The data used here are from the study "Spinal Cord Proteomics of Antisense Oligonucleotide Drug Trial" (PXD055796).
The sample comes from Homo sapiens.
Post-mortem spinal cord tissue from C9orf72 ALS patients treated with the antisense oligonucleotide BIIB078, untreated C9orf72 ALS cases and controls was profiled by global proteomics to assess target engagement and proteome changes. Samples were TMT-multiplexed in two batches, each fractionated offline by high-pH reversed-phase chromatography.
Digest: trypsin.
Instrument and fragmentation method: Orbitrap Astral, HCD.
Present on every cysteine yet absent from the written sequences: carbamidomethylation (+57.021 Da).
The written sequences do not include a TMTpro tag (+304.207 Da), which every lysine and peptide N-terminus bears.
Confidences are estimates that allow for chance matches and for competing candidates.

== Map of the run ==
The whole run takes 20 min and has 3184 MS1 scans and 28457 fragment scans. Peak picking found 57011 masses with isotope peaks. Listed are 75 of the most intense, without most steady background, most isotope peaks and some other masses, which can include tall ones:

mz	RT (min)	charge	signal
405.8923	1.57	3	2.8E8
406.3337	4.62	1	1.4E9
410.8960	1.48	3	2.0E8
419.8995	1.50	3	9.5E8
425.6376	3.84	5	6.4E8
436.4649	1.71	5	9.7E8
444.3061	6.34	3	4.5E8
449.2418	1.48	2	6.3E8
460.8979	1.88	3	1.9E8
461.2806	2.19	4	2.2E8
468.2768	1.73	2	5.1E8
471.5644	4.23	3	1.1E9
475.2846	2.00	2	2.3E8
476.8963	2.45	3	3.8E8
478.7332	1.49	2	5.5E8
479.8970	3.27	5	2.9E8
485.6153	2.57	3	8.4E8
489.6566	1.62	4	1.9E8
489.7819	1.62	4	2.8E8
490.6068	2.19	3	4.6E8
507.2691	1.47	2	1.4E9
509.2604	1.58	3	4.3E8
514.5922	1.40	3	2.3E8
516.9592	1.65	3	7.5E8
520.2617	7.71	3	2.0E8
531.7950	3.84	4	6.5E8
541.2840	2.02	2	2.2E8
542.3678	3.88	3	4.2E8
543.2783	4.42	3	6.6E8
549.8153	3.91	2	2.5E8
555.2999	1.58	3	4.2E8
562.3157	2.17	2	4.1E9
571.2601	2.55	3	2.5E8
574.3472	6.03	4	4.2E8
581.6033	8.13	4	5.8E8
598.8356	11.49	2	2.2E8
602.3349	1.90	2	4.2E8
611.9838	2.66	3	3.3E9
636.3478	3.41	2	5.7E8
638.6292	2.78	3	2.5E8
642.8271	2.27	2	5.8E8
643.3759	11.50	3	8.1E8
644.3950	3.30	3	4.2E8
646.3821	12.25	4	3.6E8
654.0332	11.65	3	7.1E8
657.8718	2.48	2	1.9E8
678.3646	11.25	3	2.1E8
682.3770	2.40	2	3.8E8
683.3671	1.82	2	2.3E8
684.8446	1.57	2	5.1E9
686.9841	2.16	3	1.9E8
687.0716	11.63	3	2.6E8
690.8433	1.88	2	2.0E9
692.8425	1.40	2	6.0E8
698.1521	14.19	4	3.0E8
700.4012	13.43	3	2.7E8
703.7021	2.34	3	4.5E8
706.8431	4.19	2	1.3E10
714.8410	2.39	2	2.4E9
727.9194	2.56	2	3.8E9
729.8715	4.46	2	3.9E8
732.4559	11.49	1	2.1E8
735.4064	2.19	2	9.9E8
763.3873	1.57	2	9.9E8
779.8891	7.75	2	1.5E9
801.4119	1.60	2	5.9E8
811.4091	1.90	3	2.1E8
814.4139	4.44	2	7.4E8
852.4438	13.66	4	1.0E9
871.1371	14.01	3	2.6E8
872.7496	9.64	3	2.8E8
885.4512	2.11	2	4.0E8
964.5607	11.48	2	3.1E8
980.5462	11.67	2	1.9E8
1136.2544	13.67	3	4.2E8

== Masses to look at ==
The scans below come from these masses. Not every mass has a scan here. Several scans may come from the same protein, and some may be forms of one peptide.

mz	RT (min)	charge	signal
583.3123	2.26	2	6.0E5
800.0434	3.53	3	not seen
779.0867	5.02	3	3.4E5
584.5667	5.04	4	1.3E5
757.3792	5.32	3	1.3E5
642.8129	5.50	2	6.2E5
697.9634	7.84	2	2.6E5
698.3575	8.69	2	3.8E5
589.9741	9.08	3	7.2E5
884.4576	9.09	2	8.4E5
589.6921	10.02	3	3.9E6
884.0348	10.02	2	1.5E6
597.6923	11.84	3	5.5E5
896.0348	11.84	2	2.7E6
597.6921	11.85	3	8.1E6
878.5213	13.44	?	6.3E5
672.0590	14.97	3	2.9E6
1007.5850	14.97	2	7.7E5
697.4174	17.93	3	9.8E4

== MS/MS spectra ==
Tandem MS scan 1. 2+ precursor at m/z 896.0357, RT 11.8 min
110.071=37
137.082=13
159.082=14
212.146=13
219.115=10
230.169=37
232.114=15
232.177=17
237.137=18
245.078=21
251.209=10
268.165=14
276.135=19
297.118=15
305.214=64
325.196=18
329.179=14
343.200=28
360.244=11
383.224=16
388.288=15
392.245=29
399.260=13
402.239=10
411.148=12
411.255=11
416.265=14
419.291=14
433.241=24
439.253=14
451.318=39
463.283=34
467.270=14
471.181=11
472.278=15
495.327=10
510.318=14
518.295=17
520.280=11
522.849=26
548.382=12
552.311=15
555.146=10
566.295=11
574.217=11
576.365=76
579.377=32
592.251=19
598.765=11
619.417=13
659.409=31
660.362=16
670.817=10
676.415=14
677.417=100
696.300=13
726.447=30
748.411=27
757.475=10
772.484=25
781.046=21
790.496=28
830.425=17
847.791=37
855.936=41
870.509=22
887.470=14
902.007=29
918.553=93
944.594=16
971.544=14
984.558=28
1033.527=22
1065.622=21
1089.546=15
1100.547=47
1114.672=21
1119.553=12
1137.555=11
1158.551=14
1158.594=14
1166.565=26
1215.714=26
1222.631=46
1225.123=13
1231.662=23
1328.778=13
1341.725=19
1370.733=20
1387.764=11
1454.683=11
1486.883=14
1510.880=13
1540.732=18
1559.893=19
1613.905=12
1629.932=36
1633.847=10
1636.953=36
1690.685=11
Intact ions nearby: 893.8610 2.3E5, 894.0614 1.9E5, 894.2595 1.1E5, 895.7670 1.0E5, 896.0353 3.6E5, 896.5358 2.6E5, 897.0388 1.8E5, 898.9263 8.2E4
ID: SALTIQFFQK 99%
Peak annotations:
mz,ion
305.214,tag ion
392.245,b1
399.260,internal-ALTI
451.318,y1
463.283,b2
576.365,b3
579.377,y2
659.409,b4-H2O
677.417,b4
726.447,y3
772.484,b5-H2O
790.496,b5
918.553,b6
1065.622,b7
1215.714,y7
1328.778,y8

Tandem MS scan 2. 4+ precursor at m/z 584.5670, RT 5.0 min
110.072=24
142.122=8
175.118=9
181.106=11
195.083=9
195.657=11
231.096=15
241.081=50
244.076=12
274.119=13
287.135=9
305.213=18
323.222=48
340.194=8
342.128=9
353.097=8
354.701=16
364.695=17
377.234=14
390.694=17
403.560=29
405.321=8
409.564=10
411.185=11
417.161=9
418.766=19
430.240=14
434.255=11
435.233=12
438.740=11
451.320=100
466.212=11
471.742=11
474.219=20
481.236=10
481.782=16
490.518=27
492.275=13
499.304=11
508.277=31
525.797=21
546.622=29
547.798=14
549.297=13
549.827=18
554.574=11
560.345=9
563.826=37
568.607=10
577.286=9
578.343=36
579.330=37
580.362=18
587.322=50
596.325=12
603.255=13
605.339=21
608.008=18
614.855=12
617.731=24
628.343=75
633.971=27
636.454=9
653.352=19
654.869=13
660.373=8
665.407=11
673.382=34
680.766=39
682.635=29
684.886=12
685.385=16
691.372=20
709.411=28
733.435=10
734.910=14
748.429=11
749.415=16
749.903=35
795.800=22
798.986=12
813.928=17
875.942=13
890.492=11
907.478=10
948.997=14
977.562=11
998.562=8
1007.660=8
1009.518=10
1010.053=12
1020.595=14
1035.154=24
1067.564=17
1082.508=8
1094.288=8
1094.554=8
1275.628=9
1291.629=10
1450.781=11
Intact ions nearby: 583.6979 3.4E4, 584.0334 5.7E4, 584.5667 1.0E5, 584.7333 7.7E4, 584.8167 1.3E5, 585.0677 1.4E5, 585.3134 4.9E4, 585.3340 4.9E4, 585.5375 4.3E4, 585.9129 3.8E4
ID: EMKEELEEEEK 99%
Peak annotations:
mz,ion
305.213,tag ion
434.255,b1
451.320,y1
499.304,b3^2+
563.826,b4^2+
580.362,y2
628.343,b5^2+
684.886,b6^2+
685.385,b6^2+ 13C
709.411,y3
749.415,b7^2+
813.928,b8^2+

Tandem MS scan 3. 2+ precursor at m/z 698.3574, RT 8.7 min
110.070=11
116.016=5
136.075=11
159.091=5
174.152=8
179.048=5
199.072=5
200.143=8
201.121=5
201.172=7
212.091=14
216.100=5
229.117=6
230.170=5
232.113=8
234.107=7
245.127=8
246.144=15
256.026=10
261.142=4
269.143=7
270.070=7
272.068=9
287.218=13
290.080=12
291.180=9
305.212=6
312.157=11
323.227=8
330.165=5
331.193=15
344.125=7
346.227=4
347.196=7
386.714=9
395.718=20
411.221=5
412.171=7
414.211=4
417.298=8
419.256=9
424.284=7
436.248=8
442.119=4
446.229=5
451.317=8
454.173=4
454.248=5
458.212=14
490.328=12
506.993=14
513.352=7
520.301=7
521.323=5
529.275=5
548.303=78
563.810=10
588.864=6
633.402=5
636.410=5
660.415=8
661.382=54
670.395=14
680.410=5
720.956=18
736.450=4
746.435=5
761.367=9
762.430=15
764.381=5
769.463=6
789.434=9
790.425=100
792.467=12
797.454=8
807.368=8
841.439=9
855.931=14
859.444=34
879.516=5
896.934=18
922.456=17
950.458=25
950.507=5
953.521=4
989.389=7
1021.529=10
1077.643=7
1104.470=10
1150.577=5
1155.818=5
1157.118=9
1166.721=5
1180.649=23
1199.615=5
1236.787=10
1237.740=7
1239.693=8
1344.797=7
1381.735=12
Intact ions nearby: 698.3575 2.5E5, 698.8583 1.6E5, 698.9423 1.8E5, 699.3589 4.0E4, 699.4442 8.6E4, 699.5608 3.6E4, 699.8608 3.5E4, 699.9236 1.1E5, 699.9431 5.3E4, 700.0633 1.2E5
ID: NELECVTNI 99%
Peak annotations:
mz,ion
229.117,y2-NH3
246.144,y2
305.212,tag ion
330.165,y3-NH3
347.196,y3
419.256,b1
520.301,a2
548.303,b2
661.382,b3
762.430,a4
790.425,b4
922.456,a5
950.458,b5
1150.577,b7

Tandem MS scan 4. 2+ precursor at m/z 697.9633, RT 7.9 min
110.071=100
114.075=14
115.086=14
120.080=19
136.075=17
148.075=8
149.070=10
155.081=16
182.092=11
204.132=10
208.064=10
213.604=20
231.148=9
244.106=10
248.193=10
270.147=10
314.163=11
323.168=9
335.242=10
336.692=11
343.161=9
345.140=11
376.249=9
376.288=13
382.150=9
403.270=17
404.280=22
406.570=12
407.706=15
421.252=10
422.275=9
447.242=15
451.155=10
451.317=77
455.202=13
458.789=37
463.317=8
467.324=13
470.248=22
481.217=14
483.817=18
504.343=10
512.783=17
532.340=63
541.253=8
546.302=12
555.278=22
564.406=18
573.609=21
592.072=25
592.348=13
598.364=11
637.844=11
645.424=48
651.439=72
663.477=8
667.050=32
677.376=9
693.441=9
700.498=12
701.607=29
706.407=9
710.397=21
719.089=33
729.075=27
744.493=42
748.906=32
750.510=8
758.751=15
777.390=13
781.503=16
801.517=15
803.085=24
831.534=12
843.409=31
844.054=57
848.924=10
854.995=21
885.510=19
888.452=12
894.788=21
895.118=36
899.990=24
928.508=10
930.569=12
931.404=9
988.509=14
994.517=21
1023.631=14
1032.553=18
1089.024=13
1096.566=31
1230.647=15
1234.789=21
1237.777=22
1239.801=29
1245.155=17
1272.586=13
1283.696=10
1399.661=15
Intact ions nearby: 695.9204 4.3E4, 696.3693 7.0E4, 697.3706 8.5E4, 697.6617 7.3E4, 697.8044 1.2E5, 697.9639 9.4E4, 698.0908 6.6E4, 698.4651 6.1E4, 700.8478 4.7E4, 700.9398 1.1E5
ID: VQIVSIK 95%
Peak annotations:
mz,ion
376.288,a1
404.280,b1
451.317,y1
504.343,a2
532.340,b2
564.406,y2
645.424,b3
651.439,y3
744.493,b4
750.510,y4
831.534,b5

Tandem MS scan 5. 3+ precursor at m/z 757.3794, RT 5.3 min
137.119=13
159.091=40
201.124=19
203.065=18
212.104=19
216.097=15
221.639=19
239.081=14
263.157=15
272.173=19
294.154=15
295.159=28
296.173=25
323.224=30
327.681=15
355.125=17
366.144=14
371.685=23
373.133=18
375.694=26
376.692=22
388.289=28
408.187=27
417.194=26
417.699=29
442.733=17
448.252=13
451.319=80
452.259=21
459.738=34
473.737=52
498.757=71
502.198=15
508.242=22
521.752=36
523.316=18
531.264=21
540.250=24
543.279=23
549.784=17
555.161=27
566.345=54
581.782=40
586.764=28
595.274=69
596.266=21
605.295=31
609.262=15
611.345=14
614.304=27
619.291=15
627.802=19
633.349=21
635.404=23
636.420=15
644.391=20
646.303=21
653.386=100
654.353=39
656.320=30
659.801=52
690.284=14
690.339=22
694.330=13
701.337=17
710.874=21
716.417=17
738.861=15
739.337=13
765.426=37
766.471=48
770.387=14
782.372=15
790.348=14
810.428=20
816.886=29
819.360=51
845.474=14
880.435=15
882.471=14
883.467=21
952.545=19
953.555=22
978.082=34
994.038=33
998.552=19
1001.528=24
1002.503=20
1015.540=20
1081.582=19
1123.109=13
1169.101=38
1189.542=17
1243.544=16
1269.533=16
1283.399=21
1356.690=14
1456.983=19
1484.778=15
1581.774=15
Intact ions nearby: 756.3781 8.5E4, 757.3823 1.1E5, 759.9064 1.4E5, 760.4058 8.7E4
ID: M[Oxidation]HEDINEEWISDK 99%
Peak annotations:
mz,ion
159.091,imm. W
295.159,b2^2+
355.125,internal-NEE-H2O
373.133,internal-NEE
408.187,b4-H2O^2+
417.194,b4^2+
451.319,y1
473.737,b5^2+
521.752,b6-H2O^2+
566.345,y2
586.764,b7-NH3^2+
595.274,b7^2+
653.386,y3
654.353,b3-CH4SO
659.801,b8^2+
710.874,y9-NH3^2+
766.471,y4
882.471,b5-CH4SO
952.545,y5
953.555,y5 13C
1081.582,y6
1189.542,b7

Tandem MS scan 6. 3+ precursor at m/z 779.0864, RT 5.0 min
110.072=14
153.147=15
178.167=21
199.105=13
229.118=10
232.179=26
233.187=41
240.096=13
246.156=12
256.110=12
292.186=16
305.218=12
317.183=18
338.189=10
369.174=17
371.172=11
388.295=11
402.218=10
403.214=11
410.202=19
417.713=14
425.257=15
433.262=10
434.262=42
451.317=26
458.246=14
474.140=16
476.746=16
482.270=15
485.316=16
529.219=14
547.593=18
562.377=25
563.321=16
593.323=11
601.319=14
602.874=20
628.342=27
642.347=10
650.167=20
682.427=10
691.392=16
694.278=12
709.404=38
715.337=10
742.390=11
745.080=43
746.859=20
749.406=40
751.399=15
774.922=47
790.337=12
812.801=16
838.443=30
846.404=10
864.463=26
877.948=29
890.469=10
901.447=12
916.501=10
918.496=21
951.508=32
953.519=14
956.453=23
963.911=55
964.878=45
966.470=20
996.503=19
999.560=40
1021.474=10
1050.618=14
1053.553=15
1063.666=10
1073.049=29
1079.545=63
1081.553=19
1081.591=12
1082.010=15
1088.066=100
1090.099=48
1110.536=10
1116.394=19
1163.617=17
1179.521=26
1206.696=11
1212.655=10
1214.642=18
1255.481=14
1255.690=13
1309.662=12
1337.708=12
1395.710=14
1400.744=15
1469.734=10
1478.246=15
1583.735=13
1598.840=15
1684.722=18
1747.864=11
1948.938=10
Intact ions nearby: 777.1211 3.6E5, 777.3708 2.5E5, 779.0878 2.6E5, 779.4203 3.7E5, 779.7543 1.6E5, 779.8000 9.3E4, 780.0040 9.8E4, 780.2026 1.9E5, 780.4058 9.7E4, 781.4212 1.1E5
The same neutral mass as scan 2, at another charge and at about the same time. The peaks in common include that scan's b1, b5^2+, b7^2+, y1 and y3.
ID: EMKEELEEEEK 90%
Peak annotations:
mz,ion
434.262,b1
451.317,y1
628.342,b5^2+
691.392,y3-H2O
709.404,y3
749.406,b7^2+
838.443,y4
951.508,y10^2+
1255.690,b5

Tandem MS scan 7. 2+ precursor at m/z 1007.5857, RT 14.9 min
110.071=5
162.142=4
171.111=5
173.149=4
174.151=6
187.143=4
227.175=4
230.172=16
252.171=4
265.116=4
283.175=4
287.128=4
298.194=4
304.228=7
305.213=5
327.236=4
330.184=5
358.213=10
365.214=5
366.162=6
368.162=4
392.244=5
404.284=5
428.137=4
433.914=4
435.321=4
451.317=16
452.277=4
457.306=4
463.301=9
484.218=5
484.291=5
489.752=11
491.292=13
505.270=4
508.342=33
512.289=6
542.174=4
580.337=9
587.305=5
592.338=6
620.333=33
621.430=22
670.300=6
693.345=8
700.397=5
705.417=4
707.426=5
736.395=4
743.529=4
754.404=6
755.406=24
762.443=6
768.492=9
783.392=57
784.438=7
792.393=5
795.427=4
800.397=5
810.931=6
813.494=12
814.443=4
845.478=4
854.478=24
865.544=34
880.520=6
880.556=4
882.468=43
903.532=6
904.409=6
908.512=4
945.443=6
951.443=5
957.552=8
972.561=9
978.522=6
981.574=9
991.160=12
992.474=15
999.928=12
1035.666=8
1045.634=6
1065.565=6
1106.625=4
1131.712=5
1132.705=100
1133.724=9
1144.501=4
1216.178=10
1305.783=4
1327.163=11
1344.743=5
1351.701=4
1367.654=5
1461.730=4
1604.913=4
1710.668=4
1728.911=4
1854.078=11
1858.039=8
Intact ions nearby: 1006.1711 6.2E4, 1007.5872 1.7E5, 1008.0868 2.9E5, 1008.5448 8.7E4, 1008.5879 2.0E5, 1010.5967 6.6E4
ID: WEYVPLGPFLGK 99%
Peak annotations:
mz,ion
171.111,internal-LG
305.213,tag ion
358.213,internal-PFL
451.317,y1
463.301,a1
491.292,b1
508.342,y2
512.289,internal-PLGPF
592.338,a2
620.333,b2
621.430,y3
755.406,a3
762.443,y11^2+
768.492,y4
783.392,b3
854.478,a4
865.544,y5
882.468,b4
1035.666,y7
1132.705,y8

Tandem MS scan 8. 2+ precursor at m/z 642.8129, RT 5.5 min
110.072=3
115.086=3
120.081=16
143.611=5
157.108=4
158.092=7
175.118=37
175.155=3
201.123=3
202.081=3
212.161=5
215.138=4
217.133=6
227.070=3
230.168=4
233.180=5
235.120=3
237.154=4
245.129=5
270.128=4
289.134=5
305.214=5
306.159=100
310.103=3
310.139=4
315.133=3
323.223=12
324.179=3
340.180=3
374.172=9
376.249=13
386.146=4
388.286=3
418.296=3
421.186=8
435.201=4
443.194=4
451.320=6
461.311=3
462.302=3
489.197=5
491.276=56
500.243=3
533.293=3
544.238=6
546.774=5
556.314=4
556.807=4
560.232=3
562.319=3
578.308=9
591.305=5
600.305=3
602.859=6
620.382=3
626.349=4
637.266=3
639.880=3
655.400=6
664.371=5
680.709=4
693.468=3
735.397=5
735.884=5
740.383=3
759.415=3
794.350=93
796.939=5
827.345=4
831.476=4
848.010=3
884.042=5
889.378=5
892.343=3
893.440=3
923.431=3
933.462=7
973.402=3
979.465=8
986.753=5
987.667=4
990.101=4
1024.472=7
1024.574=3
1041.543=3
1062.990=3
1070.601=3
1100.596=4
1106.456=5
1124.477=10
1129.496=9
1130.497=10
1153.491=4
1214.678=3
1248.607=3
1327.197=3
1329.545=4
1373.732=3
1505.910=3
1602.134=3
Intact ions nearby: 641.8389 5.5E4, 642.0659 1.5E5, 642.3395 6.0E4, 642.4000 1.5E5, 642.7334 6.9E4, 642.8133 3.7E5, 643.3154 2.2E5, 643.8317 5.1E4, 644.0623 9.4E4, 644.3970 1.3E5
ID: ADPFEDMR 95%
Peak annotations:
mz,ion
120.081,imm. F
157.108,y1-H2O
158.092,y1-NH3
175.118,y1
217.133,internal-PF-CO
245.129,internal-PF
289.134,y2-NH3
305.214,tag ion
306.159,y2
374.172,internal-PFE
376.249,b1
421.186,y3
489.197,internal-DPFE
491.276,b2
735.397,b4
794.350,y6
892.343,y7-NH3
979.465,b6

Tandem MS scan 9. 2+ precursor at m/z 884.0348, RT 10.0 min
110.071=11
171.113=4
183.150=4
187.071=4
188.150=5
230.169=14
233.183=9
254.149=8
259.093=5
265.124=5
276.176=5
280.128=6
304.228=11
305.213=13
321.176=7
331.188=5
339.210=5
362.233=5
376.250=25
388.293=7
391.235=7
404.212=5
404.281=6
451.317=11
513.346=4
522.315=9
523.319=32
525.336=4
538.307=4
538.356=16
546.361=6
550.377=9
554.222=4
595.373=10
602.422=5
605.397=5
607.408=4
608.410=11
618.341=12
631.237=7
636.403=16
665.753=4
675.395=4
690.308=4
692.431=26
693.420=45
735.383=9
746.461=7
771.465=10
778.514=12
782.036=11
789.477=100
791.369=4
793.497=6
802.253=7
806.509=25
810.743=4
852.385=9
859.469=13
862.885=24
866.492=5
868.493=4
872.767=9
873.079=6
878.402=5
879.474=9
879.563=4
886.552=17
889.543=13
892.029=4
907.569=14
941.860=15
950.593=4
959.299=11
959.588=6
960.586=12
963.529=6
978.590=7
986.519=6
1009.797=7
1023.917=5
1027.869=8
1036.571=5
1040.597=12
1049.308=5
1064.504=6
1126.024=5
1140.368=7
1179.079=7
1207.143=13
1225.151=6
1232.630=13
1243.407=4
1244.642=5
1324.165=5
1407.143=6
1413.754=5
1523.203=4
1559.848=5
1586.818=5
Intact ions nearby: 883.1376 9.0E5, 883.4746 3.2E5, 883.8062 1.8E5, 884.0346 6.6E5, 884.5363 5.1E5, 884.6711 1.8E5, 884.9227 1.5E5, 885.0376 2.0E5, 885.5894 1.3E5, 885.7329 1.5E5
ID: AFLGLTAPPGSK 99%
Peak annotations:
mz,ion
305.213,tag ion
376.250,b1
451.317,y1
523.319,b2
538.356,y2
595.373,y3
608.410,a3
636.403,b3
675.395,y4-NH3
692.431,y4
693.420,b4
771.465,y5-H2O
778.514,a5
789.477,y5
806.509,b5
879.563,a6
889.543,b6-H2O
907.569,b6
950.593,a7
960.586,b7-H2O
978.590,b7

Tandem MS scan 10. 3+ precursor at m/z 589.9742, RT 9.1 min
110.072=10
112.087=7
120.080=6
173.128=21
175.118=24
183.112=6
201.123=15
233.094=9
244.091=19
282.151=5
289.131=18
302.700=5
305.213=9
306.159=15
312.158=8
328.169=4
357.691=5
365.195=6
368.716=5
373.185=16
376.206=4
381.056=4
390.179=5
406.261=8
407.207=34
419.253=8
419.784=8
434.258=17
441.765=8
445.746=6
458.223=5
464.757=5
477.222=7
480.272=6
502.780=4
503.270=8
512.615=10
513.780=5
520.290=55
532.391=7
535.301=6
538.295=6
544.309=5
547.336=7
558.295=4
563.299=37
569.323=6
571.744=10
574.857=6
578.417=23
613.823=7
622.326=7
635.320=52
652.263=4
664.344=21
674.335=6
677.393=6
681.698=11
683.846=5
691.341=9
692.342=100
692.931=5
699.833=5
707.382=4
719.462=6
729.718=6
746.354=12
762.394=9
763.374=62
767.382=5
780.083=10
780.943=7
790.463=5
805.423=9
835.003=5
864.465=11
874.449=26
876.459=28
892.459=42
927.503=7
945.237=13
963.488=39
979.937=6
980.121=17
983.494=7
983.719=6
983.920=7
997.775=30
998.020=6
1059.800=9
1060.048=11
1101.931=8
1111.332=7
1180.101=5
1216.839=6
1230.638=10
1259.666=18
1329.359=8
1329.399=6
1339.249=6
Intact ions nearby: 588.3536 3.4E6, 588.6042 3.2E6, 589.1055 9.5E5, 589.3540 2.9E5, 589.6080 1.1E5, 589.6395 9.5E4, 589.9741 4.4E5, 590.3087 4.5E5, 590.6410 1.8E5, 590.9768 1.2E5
ID: EEELSLQDITMR 99%
Peak annotations:
mz,ion
112.087,imm. R-NH3
173.128,internal-LS-CO
175.118,y1
183.112,internal-LS-H2O
201.123,internal-LS
233.094,internal-TM
244.091,internal-QD
289.131,y2-NH3
305.213,tag ion
306.159,y2
373.185,y6-H2O^2+
390.179,y3-NH3
406.261,a1
407.207,y3
434.258,b1
458.223,internal-QDIT
503.270,y4-NH3
520.290,y4
535.301,a2
563.299,b2
635.320,y5
664.344,a3
674.335,b3-H2O
692.342,b3
746.354,y6-NH3
763.374,y6
805.423,b4
864.465,a5
874.449,b5-H2O
876.459,y7
892.459,b5
963.488,y8

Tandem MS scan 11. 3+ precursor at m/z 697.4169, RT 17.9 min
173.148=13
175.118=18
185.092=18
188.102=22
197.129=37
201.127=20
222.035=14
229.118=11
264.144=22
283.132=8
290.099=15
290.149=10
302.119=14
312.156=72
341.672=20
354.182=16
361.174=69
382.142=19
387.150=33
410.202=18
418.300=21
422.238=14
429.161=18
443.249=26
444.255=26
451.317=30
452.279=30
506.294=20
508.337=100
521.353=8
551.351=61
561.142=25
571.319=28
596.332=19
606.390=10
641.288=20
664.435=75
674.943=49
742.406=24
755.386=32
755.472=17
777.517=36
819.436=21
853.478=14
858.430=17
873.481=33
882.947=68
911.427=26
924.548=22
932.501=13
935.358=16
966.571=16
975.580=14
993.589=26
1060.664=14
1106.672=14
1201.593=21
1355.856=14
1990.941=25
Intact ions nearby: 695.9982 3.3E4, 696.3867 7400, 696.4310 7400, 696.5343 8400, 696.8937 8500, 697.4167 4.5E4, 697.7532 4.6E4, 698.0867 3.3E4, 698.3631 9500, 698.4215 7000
ID: FVLITDILDTFGK 95%
Peak annotations:
mz,ion
443.249,internal-LITD
451.317,y1
452.279,b1
508.337,y2
551.351,b2
664.435,b3
777.517,b4
853.478,y5-H2O
975.580,b6-H2O
993.589,b6
1106.672,b7

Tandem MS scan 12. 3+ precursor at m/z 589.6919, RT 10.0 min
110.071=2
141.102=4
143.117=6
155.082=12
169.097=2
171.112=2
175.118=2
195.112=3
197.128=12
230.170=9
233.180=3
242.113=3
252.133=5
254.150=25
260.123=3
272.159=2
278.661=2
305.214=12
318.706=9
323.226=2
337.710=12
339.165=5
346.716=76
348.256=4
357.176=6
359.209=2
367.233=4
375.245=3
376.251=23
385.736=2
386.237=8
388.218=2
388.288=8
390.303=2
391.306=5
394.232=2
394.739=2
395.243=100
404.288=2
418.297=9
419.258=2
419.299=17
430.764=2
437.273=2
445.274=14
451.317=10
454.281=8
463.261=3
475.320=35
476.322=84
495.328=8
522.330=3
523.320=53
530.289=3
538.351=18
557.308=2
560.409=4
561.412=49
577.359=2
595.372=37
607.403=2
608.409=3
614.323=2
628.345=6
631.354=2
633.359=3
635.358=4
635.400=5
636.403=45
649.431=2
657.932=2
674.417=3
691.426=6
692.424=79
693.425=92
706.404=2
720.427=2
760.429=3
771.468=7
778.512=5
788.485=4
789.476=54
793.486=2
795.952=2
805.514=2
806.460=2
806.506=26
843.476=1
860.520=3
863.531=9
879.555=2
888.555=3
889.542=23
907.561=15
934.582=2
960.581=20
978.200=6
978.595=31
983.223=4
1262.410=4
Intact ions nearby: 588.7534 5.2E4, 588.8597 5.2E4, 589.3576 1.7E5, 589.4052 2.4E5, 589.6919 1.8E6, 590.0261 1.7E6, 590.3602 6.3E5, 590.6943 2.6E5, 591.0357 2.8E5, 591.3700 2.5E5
Same neutral mass as scan 9, at another charge and at about the same time. The peaks in common include scan 9's b5, b6, b7, y1, y2, y3, y4 and y5.
ID: AFLGLTAPPGSK 99%
Peak annotations:
mz,ion
141.102,internal-AP-CO
143.117,internal-LG-CO
155.082,internal-PG
169.097,internal-AP
171.112,internal-LG
195.112,internal-PP
242.113,internal-PGS
252.133,internal-PPG
254.150,internal-GLT-H2O
272.159,internal-GLT
305.214,tag ion
337.710,y4-H2O^2+
339.165,internal-PPGS
346.716,y4^2+
348.256,a1
376.251,b1
386.237,y5-H2O^2+
395.243,y5^2+
430.764,y6^2+
451.317,y1
495.328,a2
523.320,b2
538.351,y2
577.359,y3-H2O
595.372,y3
608.409,a3
636.403,b3
674.417,y4-H2O
692.424,y4
693.425,b4
771.468,y5-H2O
778.512,a5
789.476,y5
806.506,b5
860.520,y6
879.555,a6
889.542,b6-H2O
907.561,b6
960.581,b7-H2O
978.595,b7

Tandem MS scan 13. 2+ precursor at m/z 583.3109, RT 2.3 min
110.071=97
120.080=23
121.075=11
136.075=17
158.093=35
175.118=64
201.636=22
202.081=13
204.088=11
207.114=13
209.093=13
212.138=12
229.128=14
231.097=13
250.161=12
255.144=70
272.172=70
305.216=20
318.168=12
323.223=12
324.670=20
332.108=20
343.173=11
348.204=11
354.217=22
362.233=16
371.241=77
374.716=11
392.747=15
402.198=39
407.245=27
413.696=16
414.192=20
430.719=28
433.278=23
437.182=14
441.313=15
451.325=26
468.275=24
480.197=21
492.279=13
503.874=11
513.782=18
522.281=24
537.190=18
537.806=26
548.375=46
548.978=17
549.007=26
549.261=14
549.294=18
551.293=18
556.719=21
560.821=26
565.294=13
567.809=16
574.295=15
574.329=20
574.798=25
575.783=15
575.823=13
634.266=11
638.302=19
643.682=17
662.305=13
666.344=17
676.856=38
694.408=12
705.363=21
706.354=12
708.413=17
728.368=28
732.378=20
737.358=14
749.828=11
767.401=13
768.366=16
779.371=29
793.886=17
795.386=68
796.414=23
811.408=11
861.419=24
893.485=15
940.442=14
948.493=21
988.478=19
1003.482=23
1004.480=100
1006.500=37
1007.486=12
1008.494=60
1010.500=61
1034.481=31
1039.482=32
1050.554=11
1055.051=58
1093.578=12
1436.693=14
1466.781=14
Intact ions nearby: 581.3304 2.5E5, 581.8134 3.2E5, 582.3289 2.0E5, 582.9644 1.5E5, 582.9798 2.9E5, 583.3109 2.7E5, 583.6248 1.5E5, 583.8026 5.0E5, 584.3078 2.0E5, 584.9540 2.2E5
ID: EMTEVPR 98%
Peak annotations:
mz,ion
158.093,y1-NH3
175.118,y1
255.144,y2-NH3
272.172,y2
305.216,tag ion
354.217,y3-NH3
371.241,y3
565.294,b2
574.798,parent-NH3^2+
666.344,b3
732.378,y6
795.386,b4

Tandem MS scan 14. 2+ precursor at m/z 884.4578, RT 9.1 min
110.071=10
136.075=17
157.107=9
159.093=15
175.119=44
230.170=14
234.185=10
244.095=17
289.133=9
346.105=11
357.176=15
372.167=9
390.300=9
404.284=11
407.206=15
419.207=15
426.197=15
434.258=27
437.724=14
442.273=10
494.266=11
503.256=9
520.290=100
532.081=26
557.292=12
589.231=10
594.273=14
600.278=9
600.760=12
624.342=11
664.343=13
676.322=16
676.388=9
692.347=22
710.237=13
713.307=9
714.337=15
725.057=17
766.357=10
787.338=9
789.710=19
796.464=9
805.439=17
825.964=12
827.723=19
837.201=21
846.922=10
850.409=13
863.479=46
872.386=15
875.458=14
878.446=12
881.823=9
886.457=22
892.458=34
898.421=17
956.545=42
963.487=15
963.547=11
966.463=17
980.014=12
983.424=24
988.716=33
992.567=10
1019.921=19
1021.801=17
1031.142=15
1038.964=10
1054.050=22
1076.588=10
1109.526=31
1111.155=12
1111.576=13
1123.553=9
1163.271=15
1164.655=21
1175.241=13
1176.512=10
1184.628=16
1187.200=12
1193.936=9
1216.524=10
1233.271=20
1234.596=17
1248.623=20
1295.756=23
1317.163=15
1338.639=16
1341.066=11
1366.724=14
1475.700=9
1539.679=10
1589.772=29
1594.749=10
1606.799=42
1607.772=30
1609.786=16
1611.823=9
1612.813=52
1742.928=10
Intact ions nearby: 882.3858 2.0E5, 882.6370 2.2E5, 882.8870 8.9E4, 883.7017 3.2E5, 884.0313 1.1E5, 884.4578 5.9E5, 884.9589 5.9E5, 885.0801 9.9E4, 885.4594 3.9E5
Same neutral mass as scan 10, at another charge and at about the same time. The peaks in common include scan 10's b1, b3, b4, b5, y1, y3, y4 and y8.
ID: EEELSLQDITMR 99%
Peak annotations:
mz,ion
157.107,y1-H2O
175.119,y1
289.133,y2-NH3
357.176,internal-LQD
407.206,y3
434.258,b1
503.256,y4-NH3
520.290,y4
664.343,a3
692.347,b3
805.439,b4
875.458,parent-H2O^2+
892.458,b5
963.487,y8
1076.588,y9
1248.623,b8

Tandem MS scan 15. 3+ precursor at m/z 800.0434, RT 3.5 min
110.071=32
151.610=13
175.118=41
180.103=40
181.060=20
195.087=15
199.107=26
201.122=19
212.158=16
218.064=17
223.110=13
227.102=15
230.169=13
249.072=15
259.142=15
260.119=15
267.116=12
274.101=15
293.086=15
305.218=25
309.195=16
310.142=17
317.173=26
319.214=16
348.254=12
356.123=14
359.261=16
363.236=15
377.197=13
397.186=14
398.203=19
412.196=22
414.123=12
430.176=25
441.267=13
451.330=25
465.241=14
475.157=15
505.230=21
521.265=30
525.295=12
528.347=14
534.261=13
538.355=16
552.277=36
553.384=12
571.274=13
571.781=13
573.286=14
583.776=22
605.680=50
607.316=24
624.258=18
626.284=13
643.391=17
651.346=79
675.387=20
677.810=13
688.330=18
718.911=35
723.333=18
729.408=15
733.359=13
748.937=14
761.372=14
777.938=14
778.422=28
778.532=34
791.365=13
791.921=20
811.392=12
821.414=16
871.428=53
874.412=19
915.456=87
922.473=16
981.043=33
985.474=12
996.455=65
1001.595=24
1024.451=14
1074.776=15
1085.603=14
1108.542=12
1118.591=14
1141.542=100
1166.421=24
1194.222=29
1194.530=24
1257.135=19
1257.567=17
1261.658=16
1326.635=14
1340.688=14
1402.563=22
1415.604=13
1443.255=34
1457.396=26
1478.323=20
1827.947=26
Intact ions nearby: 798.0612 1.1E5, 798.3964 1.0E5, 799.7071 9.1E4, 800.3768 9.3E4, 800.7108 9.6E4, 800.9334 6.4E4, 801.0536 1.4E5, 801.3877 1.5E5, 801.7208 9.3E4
ID: CSVCGGAIM[Oxidation]PEPGQEETVR as its M+1 isotope 99%
Peak annotations:
mz,ion
175.118,y1
465.241,b1
534.261,b2-H2O
552.277,b2
571.274,y10^2+
571.781,y10^2+ 13C
651.346,b3
761.372,y6
811.392,b4
915.456,y8
996.455,b7
1141.542,y10

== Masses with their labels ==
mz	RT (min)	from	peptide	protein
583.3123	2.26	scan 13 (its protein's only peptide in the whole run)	EMTEVPR	ASCC3 (rests on one peptide)
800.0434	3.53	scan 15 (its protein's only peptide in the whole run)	CSVCGGAIM[Oxidation]PEPGQEETVR as its M+1 isotope	TRIP6 (rests on one peptide)
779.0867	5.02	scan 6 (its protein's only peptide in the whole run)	EMKEELEEEEK	RHBDL2 (rests on one peptide)
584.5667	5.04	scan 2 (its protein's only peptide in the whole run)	EMKEELEEEEK	RHBDL2 (rests on one peptide)
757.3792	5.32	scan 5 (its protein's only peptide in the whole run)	M[Oxidation]HEDINEEWISDK	NDUFS1 (rests on one peptide)
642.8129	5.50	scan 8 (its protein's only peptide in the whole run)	ADPFEDMR	ABCA1 (rests on one peptide)
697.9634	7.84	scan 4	VQIVSIK	GNA13
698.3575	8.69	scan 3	NELECVTNI	WASF1
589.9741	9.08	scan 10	EEELSLQDITMR	WASF1
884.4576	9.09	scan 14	EEELSLQDITMR	WASF1
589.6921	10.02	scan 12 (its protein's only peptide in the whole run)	AFLGLTAPPGSK	SH3BGRL (rests on one peptide)
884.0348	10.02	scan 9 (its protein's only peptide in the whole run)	AFLGLTAPPGSK	SH3BGRL (rests on one peptide)
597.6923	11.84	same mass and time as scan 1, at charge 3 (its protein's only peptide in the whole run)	SALTIQFFQK	MRAS (rests on one peptide)
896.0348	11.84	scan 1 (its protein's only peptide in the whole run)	SALTIQFFQK	MRAS (rests on one peptide)
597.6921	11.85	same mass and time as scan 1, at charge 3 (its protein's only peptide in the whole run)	SALTIQFFQK	MRAS (rests on one peptide)
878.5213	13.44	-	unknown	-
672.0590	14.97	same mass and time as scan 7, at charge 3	WEYVPLGPFLGK	FAH
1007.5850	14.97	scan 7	WEYVPLGPFLGK	FAH
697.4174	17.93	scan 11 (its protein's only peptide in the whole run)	FVLITDILDTFGK	VPS35L (rests on one peptide)

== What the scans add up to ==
- Scans 3, 10 and 14: 2 peptides of Actin-binding protein WASF1 (WASF1, Q92558). These scans cover residues 24-32 and 87-98 of its 559 residues.